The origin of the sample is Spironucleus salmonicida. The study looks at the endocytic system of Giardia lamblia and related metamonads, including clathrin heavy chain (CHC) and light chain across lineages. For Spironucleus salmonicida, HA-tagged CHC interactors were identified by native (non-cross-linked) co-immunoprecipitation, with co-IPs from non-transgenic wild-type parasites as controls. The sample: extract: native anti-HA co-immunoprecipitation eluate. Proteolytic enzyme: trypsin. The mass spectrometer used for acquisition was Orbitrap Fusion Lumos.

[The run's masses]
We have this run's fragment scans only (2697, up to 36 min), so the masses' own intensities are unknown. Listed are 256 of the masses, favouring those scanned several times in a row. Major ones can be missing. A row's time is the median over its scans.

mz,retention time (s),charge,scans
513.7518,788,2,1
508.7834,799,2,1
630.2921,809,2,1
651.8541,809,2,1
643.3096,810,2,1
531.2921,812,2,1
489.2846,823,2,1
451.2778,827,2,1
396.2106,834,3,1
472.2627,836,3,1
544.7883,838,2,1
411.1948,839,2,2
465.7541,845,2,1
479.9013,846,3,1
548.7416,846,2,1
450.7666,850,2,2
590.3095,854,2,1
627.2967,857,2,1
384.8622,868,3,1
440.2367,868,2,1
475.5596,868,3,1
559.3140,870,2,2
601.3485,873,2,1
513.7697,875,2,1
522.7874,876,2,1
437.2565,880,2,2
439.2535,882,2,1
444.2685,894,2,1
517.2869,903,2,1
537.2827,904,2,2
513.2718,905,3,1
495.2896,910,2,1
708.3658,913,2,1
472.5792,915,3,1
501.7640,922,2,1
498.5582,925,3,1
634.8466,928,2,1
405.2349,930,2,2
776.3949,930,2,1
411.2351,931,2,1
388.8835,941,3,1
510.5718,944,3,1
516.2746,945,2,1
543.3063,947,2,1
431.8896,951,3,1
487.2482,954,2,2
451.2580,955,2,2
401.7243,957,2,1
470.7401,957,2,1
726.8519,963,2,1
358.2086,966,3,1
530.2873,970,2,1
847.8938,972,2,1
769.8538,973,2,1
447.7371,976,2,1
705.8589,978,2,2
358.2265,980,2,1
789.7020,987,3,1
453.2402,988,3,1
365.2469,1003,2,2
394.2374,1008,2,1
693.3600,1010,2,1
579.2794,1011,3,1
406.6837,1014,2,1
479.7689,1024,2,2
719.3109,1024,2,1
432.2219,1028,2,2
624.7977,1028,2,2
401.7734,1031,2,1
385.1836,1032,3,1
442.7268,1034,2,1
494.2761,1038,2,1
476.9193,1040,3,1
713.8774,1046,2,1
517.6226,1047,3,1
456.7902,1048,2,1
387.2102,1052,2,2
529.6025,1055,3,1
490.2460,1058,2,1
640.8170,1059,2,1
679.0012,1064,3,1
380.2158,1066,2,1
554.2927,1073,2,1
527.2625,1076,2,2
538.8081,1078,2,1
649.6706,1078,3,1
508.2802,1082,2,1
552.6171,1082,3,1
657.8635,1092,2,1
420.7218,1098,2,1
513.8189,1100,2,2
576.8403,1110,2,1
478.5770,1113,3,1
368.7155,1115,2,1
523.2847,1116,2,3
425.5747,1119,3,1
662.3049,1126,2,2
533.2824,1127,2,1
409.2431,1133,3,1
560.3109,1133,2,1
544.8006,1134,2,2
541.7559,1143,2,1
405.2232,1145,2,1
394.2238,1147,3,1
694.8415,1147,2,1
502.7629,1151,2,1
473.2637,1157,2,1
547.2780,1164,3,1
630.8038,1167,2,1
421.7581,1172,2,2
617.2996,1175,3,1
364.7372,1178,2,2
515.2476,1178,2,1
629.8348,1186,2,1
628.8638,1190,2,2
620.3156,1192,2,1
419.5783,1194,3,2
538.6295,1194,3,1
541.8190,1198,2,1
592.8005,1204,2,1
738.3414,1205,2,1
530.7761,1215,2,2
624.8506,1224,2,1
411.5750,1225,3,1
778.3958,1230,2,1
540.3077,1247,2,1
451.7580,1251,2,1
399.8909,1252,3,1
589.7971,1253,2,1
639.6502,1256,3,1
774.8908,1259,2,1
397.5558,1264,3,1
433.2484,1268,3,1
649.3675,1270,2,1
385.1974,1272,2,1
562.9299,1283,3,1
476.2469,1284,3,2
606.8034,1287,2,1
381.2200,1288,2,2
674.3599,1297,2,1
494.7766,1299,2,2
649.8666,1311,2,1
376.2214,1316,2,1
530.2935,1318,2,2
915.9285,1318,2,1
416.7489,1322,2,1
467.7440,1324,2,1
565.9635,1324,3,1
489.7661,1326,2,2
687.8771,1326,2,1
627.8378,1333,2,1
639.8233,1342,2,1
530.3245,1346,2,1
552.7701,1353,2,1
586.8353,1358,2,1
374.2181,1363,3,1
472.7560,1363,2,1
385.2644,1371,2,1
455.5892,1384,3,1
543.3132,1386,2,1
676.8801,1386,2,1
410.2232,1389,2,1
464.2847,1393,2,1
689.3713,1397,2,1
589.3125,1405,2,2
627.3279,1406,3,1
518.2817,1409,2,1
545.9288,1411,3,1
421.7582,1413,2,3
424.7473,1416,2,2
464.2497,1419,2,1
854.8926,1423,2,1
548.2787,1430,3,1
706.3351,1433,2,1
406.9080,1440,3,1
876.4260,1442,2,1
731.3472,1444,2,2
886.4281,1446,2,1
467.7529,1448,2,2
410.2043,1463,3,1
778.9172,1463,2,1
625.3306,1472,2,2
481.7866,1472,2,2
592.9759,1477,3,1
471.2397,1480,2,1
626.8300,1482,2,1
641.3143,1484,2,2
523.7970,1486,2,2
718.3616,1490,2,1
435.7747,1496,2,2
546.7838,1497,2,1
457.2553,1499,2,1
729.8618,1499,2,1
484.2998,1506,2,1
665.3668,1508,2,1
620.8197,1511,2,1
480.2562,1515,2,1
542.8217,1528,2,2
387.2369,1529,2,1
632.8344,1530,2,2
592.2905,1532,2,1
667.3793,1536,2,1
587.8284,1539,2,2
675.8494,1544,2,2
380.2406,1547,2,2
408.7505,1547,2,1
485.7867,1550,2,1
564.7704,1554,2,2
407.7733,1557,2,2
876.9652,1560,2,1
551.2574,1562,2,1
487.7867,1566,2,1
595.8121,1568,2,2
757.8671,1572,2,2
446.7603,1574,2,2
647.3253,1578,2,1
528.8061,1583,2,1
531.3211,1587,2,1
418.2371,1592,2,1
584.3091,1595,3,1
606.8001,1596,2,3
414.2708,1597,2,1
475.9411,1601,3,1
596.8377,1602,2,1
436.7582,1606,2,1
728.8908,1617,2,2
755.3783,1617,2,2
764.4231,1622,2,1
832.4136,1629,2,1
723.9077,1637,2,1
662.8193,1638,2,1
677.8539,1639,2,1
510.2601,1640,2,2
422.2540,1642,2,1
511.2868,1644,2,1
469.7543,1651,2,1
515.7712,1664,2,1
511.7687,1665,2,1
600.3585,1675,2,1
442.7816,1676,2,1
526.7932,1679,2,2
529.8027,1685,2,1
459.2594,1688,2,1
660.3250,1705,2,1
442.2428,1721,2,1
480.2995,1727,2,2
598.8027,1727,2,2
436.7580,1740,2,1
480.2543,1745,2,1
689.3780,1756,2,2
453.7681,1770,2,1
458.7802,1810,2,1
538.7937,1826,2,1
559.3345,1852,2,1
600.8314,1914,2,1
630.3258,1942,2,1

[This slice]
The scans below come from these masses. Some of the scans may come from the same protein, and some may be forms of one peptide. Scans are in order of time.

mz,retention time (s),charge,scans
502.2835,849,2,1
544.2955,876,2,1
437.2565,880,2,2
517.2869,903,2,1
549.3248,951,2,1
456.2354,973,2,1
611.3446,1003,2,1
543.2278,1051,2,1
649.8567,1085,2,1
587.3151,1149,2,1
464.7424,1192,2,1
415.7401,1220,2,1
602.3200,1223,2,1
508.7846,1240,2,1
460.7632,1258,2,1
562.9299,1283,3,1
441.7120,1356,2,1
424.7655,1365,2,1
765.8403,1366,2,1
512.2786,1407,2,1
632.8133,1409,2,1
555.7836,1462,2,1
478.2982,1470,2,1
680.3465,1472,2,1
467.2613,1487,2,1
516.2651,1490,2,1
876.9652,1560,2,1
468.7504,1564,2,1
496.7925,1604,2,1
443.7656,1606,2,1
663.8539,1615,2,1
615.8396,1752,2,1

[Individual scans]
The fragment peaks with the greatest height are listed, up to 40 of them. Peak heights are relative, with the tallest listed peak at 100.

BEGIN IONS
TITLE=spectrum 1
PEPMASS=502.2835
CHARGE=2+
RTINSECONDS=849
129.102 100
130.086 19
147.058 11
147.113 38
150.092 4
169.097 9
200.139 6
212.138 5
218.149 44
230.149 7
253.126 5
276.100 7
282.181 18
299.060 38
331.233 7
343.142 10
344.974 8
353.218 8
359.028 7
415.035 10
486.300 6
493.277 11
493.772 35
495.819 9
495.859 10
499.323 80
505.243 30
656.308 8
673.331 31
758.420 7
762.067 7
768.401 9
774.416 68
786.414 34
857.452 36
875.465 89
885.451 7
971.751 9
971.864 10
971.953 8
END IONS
Best match: KMINDAIAK - firm
Ion assignments:
129.102  y1-H2O
875.465  y8
218.149  y2
147.113  y1
857.452  b8
493.772  precursor-NH3^2
786.414  b7
673.331  b6
130.086  y1-NH3
493.277  precursor-H2O^2
768.401  b7-H2O
656.308  b6-NH3
331.233  y3
758.420  a7
200.139  y2-H2O

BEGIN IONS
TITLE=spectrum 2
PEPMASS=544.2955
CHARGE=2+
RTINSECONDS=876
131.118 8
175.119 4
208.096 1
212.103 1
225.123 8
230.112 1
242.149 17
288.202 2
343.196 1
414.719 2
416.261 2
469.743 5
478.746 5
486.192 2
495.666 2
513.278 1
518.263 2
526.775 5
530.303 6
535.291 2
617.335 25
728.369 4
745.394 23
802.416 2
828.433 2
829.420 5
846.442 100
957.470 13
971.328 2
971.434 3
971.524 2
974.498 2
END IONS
Best match: LQTQSNQIR - firm
Ion assignments:
846.442  y7
617.335  y5
745.394  y6
242.149  b2
957.470  y8-NH3
225.123  b2-NH3
530.303  y4
478.746  y8-H2O^2
829.420  y7-NH3
175.119  y1
728.369  y6-NH3
414.719  y7-H2O^2
535.291  precursor-H2O^2
974.498  y8
828.433  y7-H2O
288.202  y2
416.261  y3
513.278  y4-NH3
230.112  internal QT
212.103  internal QT-H2O
343.196  b3

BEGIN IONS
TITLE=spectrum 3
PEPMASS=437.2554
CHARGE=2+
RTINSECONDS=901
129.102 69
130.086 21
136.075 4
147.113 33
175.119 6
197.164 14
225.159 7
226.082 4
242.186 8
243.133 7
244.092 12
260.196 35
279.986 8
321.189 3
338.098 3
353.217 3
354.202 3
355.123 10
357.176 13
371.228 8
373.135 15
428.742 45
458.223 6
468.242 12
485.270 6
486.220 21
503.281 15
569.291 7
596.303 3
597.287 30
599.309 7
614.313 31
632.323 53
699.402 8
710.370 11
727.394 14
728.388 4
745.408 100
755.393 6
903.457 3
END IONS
Best match: KLENELK - good
Ion assignments:
745.408  y6
129.102  y1-H2O
632.323  y5
428.742  precursor-NH3^2
260.196  y2
147.113  y1
614.313  b5
597.287  b5-NH3
486.220  internal LENE
130.086  y1-NH3
503.281  y4
373.135  internal ENE
727.394  b6
357.176  internal LEN
244.092  internal EN
468.242  b4-NH3
710.370  b6-NH3
355.123  internal ENE-H2O
242.186  b2
371.228  b3
699.402  a6
225.159  b2-NH3
243.133  internal LE
485.270  b4
226.082  internal EN-H2O
596.303  b5-H2O
354.202  b3-NH3
353.217  b3-H2O

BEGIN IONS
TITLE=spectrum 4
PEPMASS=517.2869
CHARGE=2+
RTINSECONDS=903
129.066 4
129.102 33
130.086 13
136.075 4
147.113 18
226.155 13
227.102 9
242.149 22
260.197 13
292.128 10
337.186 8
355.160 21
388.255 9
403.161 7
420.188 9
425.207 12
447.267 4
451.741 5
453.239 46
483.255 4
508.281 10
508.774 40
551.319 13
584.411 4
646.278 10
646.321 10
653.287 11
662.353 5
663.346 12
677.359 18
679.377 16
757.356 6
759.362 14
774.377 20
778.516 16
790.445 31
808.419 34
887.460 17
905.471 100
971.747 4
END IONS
Best match: KPEQYQLK - firm
Ion assignments:
905.471  y7
453.239  y7^2
508.774  precursor-NH3^2
808.419  y6
129.102  y1-H2O
242.149  internal QL
355.160  internal PEQ
774.377  b6
147.113  y1
887.460  b7
679.377  y5
759.362  internal PEQYQL
551.319  y4
260.197  y2
130.086  y1-NH3
226.155  b2
292.128  internal QY
508.281  precursor-H2O^2
646.321  b5
646.278  internal PEQYQ
227.102  internal PE
388.255  y3
420.188  internal QYQ
337.186  b3-H2O
757.356  b6-NH3
662.353  y5-NH3
136.075  imm(Y)
483.255  b4

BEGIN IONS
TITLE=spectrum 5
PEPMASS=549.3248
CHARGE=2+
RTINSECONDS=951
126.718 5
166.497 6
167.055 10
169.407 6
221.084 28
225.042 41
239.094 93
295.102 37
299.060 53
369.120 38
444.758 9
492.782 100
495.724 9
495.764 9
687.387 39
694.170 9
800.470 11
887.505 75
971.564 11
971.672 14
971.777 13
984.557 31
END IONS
Best match: IPSIQQQKR - firm
Ion assignments:
492.782  y8^2
887.505  y7
687.387  y5
984.557  y8
800.470  y6

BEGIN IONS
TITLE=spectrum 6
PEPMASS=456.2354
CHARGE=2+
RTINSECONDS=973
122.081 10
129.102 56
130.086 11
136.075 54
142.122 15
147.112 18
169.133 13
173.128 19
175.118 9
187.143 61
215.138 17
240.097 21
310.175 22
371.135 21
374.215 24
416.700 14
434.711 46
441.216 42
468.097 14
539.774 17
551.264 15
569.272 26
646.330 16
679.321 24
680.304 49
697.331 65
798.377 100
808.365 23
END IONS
Best match: LTQQMYK - firm
Ion assignments:
798.377  y6
697.331  y5
187.143  a2
129.102  y1-H2O
136.075  imm(Y)
680.304  y5-NH3
441.216  y3
569.272  y4
310.175  y2
147.112  y1
215.138  b2
551.264  y4-H2O
130.086  y1-NH3

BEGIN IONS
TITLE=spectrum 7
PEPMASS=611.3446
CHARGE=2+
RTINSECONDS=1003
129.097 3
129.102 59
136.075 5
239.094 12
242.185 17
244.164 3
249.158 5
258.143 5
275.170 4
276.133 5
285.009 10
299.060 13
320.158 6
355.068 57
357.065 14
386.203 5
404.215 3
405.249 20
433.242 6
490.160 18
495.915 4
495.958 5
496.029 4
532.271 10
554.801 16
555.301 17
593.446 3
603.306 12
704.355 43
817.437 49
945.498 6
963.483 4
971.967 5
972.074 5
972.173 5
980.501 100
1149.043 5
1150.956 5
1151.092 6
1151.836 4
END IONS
Best match: IKYITAQEQK - firm
Ion assignments:
980.501  y8
129.102  y1-H2O
817.437  y7
704.355  y6
405.249  b3
555.301  y9^2 M+1
242.185  b2
554.801  y9^2
603.306  y5
532.271  y4
386.203  y3-H2O
136.075  imm(Y)
258.143  y2-NH3
275.170  y2
963.483  y8-NH3
404.215  y3

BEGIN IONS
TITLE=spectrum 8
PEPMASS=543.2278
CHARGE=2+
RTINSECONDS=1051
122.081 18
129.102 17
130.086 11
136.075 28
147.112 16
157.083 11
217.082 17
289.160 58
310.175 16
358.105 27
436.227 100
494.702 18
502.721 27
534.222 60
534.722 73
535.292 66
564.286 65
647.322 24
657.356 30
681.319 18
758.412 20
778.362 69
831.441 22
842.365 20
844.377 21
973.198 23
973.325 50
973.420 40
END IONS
Best match: QDMM(ox)QFGGR - good / QDM(ox)MQFGGR - speculative
Ion assignments for the leading candidate:
436.227  y4
534.722  precursor-NH3^2
778.362  y7-CH4SO
564.286  y5
534.222  precursor-H2O^2
289.160  y3
358.105  b3-NH3
647.322  y6-CH4SO
842.365  y7

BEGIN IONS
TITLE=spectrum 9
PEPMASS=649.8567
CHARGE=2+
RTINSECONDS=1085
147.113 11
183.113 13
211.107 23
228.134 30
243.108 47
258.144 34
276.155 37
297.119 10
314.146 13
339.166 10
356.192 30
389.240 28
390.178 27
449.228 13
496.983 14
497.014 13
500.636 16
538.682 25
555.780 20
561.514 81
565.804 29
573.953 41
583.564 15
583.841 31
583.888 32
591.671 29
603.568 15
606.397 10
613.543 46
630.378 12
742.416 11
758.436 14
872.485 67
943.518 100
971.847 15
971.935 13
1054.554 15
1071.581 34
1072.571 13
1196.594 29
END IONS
Best match: LNQANQQLIEK - firm
Ion assignments:
943.518  y8
872.485  y7
243.108  internal NQ
276.155  y2
1071.581  y9
258.144  y2-H2O
356.192  b3
228.134  b2
389.240  y3
211.107  b2-NH3
1054.554  y9-NH3
758.436  y6
314.146  internal NQA
630.378  y5
147.113  y1
339.166  b3-NH3

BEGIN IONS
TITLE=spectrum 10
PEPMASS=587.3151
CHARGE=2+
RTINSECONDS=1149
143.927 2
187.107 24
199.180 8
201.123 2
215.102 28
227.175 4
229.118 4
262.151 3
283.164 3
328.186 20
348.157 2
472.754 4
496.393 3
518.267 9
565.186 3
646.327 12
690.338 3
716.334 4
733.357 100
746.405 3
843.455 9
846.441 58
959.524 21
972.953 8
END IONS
Best match: DVLLSQQQSR - firm
Ion assignments:
733.357  y6
846.441  y7
215.102  b2
187.107  a2
959.524  y8
328.186  b3
646.327  y5
518.267  y4
199.180  internal LL-CO
227.175  internal LL
716.334  y6-NH3
262.151  y2
201.123  internal LS

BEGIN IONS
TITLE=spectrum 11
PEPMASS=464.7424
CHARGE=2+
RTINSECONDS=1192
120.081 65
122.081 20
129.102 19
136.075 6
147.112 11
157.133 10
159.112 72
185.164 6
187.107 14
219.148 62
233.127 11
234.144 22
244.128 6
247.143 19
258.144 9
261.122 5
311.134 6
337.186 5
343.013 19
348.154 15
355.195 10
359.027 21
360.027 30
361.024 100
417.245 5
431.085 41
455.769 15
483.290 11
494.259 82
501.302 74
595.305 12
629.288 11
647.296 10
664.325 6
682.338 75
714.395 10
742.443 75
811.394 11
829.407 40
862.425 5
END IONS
Best match: VFSTPYSK - firm
Ion assignments:
494.259  y4
682.338  y6
120.081  imm(F)
219.148  a2
829.407  y7
234.144  y2
129.102  y1-H2O
247.143  b2
348.154  internal PYS
595.305  y5
811.394  y7-H2O
147.112  y1
136.075  imm(Y)
664.325  y6-H2O

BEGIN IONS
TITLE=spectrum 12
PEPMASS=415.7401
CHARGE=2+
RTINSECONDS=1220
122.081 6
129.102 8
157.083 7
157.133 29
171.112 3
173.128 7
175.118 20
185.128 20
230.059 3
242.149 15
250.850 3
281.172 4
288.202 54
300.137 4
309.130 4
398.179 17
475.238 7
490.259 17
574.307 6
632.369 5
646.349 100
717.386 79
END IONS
Best match: IAGVSDLR - firm
Ion assignments:
646.349  y6
717.386  y7
288.202  y2
157.133  a2
175.118  y1
185.128  b2
490.259  y4
242.149  b3

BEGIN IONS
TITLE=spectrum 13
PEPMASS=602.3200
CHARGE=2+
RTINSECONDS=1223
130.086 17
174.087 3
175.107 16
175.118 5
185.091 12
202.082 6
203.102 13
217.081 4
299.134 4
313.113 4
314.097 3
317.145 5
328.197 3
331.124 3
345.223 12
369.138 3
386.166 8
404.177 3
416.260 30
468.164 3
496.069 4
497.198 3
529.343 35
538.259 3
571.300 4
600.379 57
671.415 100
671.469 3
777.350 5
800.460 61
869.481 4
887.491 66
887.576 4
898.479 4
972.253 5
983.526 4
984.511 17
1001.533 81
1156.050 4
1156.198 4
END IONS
Best match: TTNSEAALAAVR - firm
Ion assignments:
671.415  y7
1001.533  y10
887.491  y9
800.460  y8
600.379  y6
529.343  y5
416.260  y4
984.511  y10-NH3
175.107  a2
203.102  b2
345.223  y3
185.091  b2-H2O
386.166  b4-H2O
202.082  internal NS
175.118  y1
317.145  b3
313.113  internal NSE-H2O
869.481  y9-H2O
217.081  internal SE
983.526  y10-H2O
299.134  b3-H2O
404.177  b4
331.124  internal NSE
328.197  y3-NH3
174.087  internal NS-CO

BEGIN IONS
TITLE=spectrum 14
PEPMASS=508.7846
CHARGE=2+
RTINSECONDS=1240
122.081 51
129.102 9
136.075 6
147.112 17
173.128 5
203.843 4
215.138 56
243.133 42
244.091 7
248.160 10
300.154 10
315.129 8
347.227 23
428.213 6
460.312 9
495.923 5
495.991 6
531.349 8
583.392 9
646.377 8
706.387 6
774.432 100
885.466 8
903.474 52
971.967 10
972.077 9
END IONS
Best match: IEGADALVTK - firm
Ion assignments:
774.432  y8
215.138  a2
903.474  y9
243.133  b2
347.227  y3
147.112  y1
300.154  b3
248.160  y2
129.102  y1-H2O
460.312  y4
646.377  y6
885.466  y9-H2O
531.349  y5
315.129  internal GADA
244.091  internal GAD

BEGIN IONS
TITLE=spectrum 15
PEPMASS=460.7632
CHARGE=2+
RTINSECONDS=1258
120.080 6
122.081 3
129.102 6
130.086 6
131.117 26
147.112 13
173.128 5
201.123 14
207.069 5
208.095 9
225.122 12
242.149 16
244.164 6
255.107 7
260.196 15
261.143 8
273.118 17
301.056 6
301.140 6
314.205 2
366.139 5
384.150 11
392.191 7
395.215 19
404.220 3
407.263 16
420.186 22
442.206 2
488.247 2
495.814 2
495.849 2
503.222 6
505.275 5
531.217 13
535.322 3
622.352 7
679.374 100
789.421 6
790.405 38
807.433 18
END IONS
Best match: LQGSQFIK - firm
Ion assignments:
679.374  y6
790.405  y7-NH3
420.186  internal GSQF
395.215  y7-H2O^2
807.433  y7
273.118  internal QGS
242.149  b2
407.263  y3
260.196  y2
147.112  y1
225.122  b2-NH3
255.107  internal QGS-H2O
622.352  y5
130.086  y1-NH3
129.102  y1-H2O
120.080  imm(F)
789.421  y7-H2O
404.220  y7^2
535.322  y4

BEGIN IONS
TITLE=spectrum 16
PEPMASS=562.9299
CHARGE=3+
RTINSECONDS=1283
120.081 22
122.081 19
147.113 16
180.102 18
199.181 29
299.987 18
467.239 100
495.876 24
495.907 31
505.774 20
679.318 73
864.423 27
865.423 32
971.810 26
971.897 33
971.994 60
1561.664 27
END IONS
Best match: RFYPDQEEFQEAK - fair
Ion assignments:
467.239  b3
679.318  b5
120.081  imm(F)
147.113  y1

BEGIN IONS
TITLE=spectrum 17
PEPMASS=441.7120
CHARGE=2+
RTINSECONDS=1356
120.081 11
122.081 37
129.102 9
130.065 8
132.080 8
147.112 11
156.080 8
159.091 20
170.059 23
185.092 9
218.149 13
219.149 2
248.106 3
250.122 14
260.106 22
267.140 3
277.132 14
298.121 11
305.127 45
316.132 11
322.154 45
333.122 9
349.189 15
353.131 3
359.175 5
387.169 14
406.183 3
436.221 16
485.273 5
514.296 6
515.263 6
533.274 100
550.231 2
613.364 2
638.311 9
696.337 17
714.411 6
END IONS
Best match: WYPSMAK - firm
Ion assignments:
533.274  y5
322.154  a2
159.091  imm(W)
696.337  y6
436.221  y4
349.189  y3
387.169  internal PSMA
218.149  y2
316.132  internal PSM
298.121  internal PSM-H2O
147.112  y1
185.092  internal PS
129.102  y1-H2O
515.263  y5-H2O
267.140  y5^2

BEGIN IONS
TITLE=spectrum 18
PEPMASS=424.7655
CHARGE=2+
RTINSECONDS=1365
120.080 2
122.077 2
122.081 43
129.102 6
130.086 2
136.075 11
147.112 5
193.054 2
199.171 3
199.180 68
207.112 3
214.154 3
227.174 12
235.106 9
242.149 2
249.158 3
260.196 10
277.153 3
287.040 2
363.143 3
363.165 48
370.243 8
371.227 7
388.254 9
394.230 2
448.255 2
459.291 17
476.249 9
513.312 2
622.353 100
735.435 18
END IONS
Best match: LIYAQIK - good
Ion assignments:
622.353  y5
199.180  a2
363.165  internal YAQ
735.435  y6
459.291  y4
227.174  b2
136.075  imm(Y)
260.196  y2
235.106  internal YA
388.254  y3
476.249  internal IYAQ
370.243  y3-H2O
371.227  y3-NH3
129.102  y1-H2O
147.112  y1
214.154  internal QI-CO
249.158  internal IY-CO
207.112  internal YA-CO
277.153  internal IY
130.086  y1-NH3
242.149  internal QI

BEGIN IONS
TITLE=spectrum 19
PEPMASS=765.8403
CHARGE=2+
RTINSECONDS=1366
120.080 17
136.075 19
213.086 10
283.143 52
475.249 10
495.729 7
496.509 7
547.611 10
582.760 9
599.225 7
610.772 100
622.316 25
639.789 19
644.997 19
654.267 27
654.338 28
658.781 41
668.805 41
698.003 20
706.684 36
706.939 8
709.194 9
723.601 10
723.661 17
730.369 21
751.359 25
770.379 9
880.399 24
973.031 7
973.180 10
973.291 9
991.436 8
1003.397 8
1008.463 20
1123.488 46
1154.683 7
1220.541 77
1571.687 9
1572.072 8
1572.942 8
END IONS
Best match: FYPDQEEFQEAK - firm
Ion assignments:
610.772  y10^2
1220.541  y10
283.143  a2
1123.488  y9
622.316  y5
751.359  y6
880.399  y7
1008.463  y8
136.075  imm(Y)
120.080  imm(F)
213.086  internal PD
475.249  y4
991.436  y8-NH3
599.225  internal PDQEE
495.729  y8-H2O^2

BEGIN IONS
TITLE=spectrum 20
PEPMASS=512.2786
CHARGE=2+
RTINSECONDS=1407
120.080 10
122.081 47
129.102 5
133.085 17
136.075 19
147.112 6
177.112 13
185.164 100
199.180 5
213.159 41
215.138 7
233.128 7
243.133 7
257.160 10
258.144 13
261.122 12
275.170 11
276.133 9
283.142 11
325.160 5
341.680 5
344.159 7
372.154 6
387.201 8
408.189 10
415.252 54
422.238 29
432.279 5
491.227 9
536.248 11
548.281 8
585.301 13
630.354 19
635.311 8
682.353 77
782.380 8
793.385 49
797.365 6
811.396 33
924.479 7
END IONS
Best match: VIEPYFQK - firm
Ion assignments:
185.164  a2
682.353  y5
793.385  y6-H2O
213.159  b2
811.396  y6
422.238  y3
136.075  imm(Y)
585.301  y4
258.144  y2-NH3
261.122  internal PY
536.248  internal PYFQ
275.170  y2
120.080  imm(F)
257.160  y2-H2O
408.189  internal PYF
276.133  internal FQ
233.128  internal PY-CO
243.133  internal IE
215.138  internal IE-CO
924.479  y7
147.112  y1
341.680  y5^2
129.102  y1-H2O

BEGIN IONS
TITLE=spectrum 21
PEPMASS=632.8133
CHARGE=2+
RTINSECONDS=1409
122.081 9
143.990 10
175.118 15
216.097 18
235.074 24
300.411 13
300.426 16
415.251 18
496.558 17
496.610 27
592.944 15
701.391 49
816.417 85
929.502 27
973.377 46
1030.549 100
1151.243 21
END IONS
Best match: SM(ox)TLDEVANIR - firm
Ion assignments:
1030.549  y9
816.417  y7
701.391  y6
929.502  y8
235.074  b2
175.118  y1

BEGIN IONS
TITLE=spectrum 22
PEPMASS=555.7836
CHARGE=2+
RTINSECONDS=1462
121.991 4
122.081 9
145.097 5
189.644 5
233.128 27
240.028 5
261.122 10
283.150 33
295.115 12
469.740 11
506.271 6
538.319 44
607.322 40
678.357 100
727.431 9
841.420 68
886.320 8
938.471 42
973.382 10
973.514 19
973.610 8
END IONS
Best match: TAPYATLMSR - firm
Ion assignments:
678.357  y6
841.420  y7
938.471  y8
607.322  y5
233.128  internal PY-CO
469.740  y8^2
261.122  internal PY
506.271  y4
145.097  a2

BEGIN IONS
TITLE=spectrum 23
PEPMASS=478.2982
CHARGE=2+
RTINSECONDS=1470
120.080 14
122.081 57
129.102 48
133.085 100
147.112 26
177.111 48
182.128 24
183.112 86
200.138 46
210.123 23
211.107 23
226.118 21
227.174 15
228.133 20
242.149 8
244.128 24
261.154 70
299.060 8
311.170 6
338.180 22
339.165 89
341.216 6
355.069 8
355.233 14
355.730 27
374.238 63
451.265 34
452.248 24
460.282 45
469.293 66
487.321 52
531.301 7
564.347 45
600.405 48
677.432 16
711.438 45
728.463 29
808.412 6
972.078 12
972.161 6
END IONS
Best match: QVQLLLNK - firm
Ion assignments:
339.165  b3-NH3
261.154  y2
469.293  precursor-H2O^2
374.238  y3
487.321  y4
600.405  y5
129.102  y1-H2O
200.138  a2
564.347  b5-H2O
711.438  y6-NH3
451.265  b4-H2O
728.463  y6
147.112  y1
244.128  y2-NH3
452.248  b4-NH3
210.123  b2-H2O
211.107  b2-NH3
338.180  b3-H2O
228.133  b2
677.432  b6-H2O
227.174  internal LL
355.233  internal QLL
242.149  internal QL
341.216  internal VQL

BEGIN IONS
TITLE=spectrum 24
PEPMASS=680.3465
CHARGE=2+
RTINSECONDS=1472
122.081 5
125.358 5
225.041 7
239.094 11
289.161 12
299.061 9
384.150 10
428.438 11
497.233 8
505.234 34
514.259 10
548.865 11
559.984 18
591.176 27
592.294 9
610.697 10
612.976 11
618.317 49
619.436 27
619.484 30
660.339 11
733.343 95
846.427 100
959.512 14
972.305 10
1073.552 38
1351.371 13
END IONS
Best match: ASQNLLDISENR - firm
Ion assignments:
846.427  y7
733.343  y6
618.317  y5
1073.552  y9
505.234  y4
959.512  y8
289.161  y2
514.259  b5
384.150  b4-NH3
497.233  b5-NH3

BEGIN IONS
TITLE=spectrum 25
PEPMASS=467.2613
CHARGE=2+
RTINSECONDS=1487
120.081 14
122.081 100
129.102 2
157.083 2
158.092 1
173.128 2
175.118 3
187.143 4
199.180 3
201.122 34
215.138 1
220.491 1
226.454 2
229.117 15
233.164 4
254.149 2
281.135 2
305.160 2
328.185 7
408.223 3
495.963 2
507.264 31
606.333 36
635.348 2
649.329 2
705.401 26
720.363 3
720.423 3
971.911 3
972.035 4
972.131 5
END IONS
Best match: DIVVGQFR - firm
Ion assignments:
606.333  y5
201.122  a2
507.264  y4
705.401  y6
229.117  b2
120.081  imm(F)
328.185  b3
175.118  y1
305.160  y2-NH3
158.092  y1-NH3

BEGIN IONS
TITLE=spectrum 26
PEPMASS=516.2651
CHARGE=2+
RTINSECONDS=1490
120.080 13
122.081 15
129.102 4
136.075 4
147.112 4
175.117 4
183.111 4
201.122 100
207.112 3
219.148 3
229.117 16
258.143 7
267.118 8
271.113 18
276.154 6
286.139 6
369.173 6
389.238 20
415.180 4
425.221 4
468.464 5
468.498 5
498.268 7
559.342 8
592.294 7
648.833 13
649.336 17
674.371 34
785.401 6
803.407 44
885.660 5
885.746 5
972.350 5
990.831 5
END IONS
Best match: DLEDGILEK - firm
Ion assignments:
201.122  a2
803.407  y7
674.371  y6
389.238  y3
229.117  b2
559.342  y5
258.143  y2-H2O
286.139  internal DGI
785.401  y7-H2O
276.154  y2
129.102  y1-H2O
147.112  y1
415.180  internal LEDG

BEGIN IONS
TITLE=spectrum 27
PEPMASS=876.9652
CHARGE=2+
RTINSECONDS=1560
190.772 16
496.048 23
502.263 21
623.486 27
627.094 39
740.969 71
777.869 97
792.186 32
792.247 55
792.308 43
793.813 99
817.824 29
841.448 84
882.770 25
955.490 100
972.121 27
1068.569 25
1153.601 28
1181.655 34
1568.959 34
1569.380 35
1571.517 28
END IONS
Best match: SQDQILLNPQPSLGSR - good
Ion assignments:
955.490  y9
841.448  y8
1181.655  y11
1068.569  y10
502.263  y5-NH3

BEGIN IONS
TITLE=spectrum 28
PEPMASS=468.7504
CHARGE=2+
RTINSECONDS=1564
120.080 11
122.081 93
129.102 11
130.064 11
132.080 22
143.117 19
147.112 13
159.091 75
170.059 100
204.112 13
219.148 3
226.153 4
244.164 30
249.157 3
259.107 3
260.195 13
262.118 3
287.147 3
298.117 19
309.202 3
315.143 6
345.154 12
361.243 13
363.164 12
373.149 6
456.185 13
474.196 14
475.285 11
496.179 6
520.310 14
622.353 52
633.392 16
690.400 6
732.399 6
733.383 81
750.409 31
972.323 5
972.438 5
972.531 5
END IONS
Best match: WQFNTLK - firm
Ion assignments:
733.383  y6-NH3
159.091  imm(W)
622.353  y5
750.409  y6
298.117  b2-NH3
361.243  y3
260.195  y2
147.112  y1
363.164  internal FNT
345.154  internal FNT-H2O
475.285  y4
120.080  imm(F)
129.102  y1-H2O
315.143  b2
732.399  y6-H2O
287.147  a2
262.118  internal FN

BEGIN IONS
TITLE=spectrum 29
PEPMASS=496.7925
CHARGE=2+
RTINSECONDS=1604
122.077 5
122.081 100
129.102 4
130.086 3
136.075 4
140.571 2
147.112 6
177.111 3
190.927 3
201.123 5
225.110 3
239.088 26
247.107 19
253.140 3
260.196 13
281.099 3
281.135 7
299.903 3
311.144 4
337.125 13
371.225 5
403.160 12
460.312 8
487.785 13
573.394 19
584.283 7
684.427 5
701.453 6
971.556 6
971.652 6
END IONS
Best match: QYQLSILK - good
Ion assignments:
573.394  y5
487.785  precursor-H2O^2
260.196  y2
403.160  b3-NH3
460.312  y4
701.453  y6
147.112  y1
684.427  y6-NH3
129.102  y1-H2O
136.075  imm(Y)
130.086  y1-NH3

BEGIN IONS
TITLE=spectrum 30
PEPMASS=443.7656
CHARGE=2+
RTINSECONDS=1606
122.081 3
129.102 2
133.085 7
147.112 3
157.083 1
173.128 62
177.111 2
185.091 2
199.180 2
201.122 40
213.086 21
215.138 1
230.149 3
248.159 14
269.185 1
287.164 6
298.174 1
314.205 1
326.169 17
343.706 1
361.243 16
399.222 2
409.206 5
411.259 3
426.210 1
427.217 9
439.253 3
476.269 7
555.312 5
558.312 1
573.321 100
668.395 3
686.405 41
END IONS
Best match: SLIPDITK - firm
Ion assignments:
573.321  y5
173.128  a2
686.405  y6
201.122  b2
213.086  internal PD
326.169  internal IPD
361.243  y3
248.159  y2
427.217  internal PDIT
476.269  y4
287.164  y5^2
555.312  y5-H2O
147.112  y1
439.253  internal LIPD
411.259  b4
230.149  y2-H2O
668.395  y6-H2O
185.091  internal PD-CO
129.102  y1-H2O
215.138  internal IT
343.706  y6^2
314.205  b3

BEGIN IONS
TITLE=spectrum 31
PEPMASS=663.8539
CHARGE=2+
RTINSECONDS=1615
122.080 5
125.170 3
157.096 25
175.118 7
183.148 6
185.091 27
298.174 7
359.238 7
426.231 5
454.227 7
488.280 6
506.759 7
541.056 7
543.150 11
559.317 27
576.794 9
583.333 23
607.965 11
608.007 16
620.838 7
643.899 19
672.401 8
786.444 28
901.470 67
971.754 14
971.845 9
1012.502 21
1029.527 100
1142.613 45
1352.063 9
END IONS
Best match: SPIQDNLAELAR - firm
Ion assignments:
1029.527  y9
901.470  y8
1142.613  y10
786.444  y7
185.091  b2
559.317  y5
157.096  a2
1012.502  y9-NH3
672.401  y6
175.118  y1
359.238  y3
298.174  b3
454.227  internal PIQD
506.759  y9-NH3^2
488.280  y4
426.231  b4

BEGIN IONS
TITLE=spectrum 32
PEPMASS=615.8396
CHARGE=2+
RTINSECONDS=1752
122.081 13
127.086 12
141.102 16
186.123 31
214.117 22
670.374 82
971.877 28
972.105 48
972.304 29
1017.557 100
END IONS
Best match: NVSFIPSIEPK - tentative
Ion assignments:
1017.557  y9
670.374  y6
186.123  a2
214.117  b2

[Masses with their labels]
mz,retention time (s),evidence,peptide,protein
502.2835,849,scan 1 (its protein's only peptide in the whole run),KMINDAIAK,Uncharacterized protein (V6LFL6) (rests on one peptide)
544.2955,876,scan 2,LQTQSNQIR,Uncharacterized protein (V6LIF5)
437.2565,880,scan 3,KLENELK,leucine--tRNA ligase (V6LYY1)
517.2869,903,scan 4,KPEQYQLK,DNA-dependent ATPase (V6LWA5)
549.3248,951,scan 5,IPSIQQQKR,DNA-dependent ATPase (V6LWA5)
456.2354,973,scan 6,LTQQMYK,DNA-dependent ATPase (V6LWA5)
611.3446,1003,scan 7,IKYITAQEQK,DNA-dependent ATPase (V6LWA5)
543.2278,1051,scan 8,QDMM(ox)QFGGR (site uncertain),leucine--tRNA ligase (V6LYY1)
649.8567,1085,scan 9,LNQANQQLIEK,Uncharacterized protein (V6LIF5)
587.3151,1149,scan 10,DVLLSQQQSR,Uncharacterized protein (V6LVX2)
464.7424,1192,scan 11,VFSTPYSK,Uncharacterized protein (V6LVX2)
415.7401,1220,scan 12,IAGVSDLR,Cleavage/polyadenylation specificity factor A subunit C-terminal domain-containing protein (V6LZ44)
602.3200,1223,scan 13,TTNSEAALAAVR,Uncharacterized protein (V6LIF5)
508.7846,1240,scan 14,IEGADALVTK,leucine--tRNA ligase (V6LYY1)
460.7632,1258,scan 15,LQGSQFIK,Uncharacterized protein (V6LVX2)
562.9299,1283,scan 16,RFYPDQEEFQEAK (uncertain),"DNA-dependent ATPase (V6LWA5), if the peptide is right"
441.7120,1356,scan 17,WYPSMAK,DNA-dependent ATPase (V6LWA5)
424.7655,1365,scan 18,LIYAQIK,Uncharacterized protein (V6LVX2)
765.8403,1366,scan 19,FYPDQEEFQEAK,DNA-dependent ATPase (V6LWA5)
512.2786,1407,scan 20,VIEPYFQK,DNA-dependent ATPase (V6LWA5)
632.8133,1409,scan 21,SM(ox)TLDEVANIR,Cleavage/polyadenylation specificity factor A subunit C-terminal domain-containing protein (V6LZ44)
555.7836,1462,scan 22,TAPYATLMSR,Flagella associated protein (V6LAX1)
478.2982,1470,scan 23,QVQLLLNK,Uncharacterized protein (V6LVX2)
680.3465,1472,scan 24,ASQNLLDISENR,leucine--tRNA ligase (V6LYY1)
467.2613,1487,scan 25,DIVVGQFR,leucine--tRNA ligase (V6LYY1)
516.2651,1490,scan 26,DLEDGILEK,leucine--tRNA ligase (V6LYY1)
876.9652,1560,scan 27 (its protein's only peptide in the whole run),SQDQILLNPQPSLGSR,Lebercilin domain-containing protein (V6LK11) (rests on one peptide)
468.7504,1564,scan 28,WQFNTLK,leucine--tRNA ligase (V6LYY1)
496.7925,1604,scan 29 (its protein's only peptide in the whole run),QYQLSILK,Uncharacterized protein (V6LHQ1) (rests on one peptide)
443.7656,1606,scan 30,SLIPDITK,Uncharacterized protein (V6LVX2)
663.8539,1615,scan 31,SPIQDNLAELAR,leucine--tRNA ligase (V6LYY1)
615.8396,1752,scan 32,NVSFIPSIEPK (uncertain),"Cleavage/polyadenylation specificity factor A subunit C-terminal domain-containing protein (V6LZ44), if the peptide is right"

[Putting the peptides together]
- Scans 2, 9 and 13: 3 peptides of Uncharacterized protein (SS50377_16097, V6LIF5). These scans cover residues 71-82, 204-212 and 408-418 of its 1000 residues.
- Scans 3, 8, 14, 24, 25, 26, 28 and 31: 8 peptides of leucine--tRNA ligase (SS50377_10232, V6LYY1). These scans cover residues 91-97, 119-126, 174-182, 204-210, 761-772, 872-883, 947-955 and 992-1001 of its 1054 residues.
- Scans 4, 5, 6, 7, 17, 19 and 20: 7 peptides of DNA-dependent ATPase (SS50377_15114, V6LWA5). These scans cover residues 669-675, 690-701, 706-712, 745-752, 769-776, 838-847 and 966-974 of its 1040 residues. Scan 16 may belong here too.
- Scans 10, 11, 15, 18, 23 and 30: 6 peptides of Uncharacterized protein (SS50377_14987, V6LVX2). These scans cover residues 305-312, 440-449, 499-506, 517-524, 633-639 and 742-749 of its 923 residues.
- Scans 12 and 21: 2 peptides of Cleavage/polyadenylation specificity factor A subunit C-terminal domain-containing protein (SS50377_14098, V6LZ44). These scans cover residues 231-238 and 1138-1148 of its 1607 residues. Scan 32 may belong here too.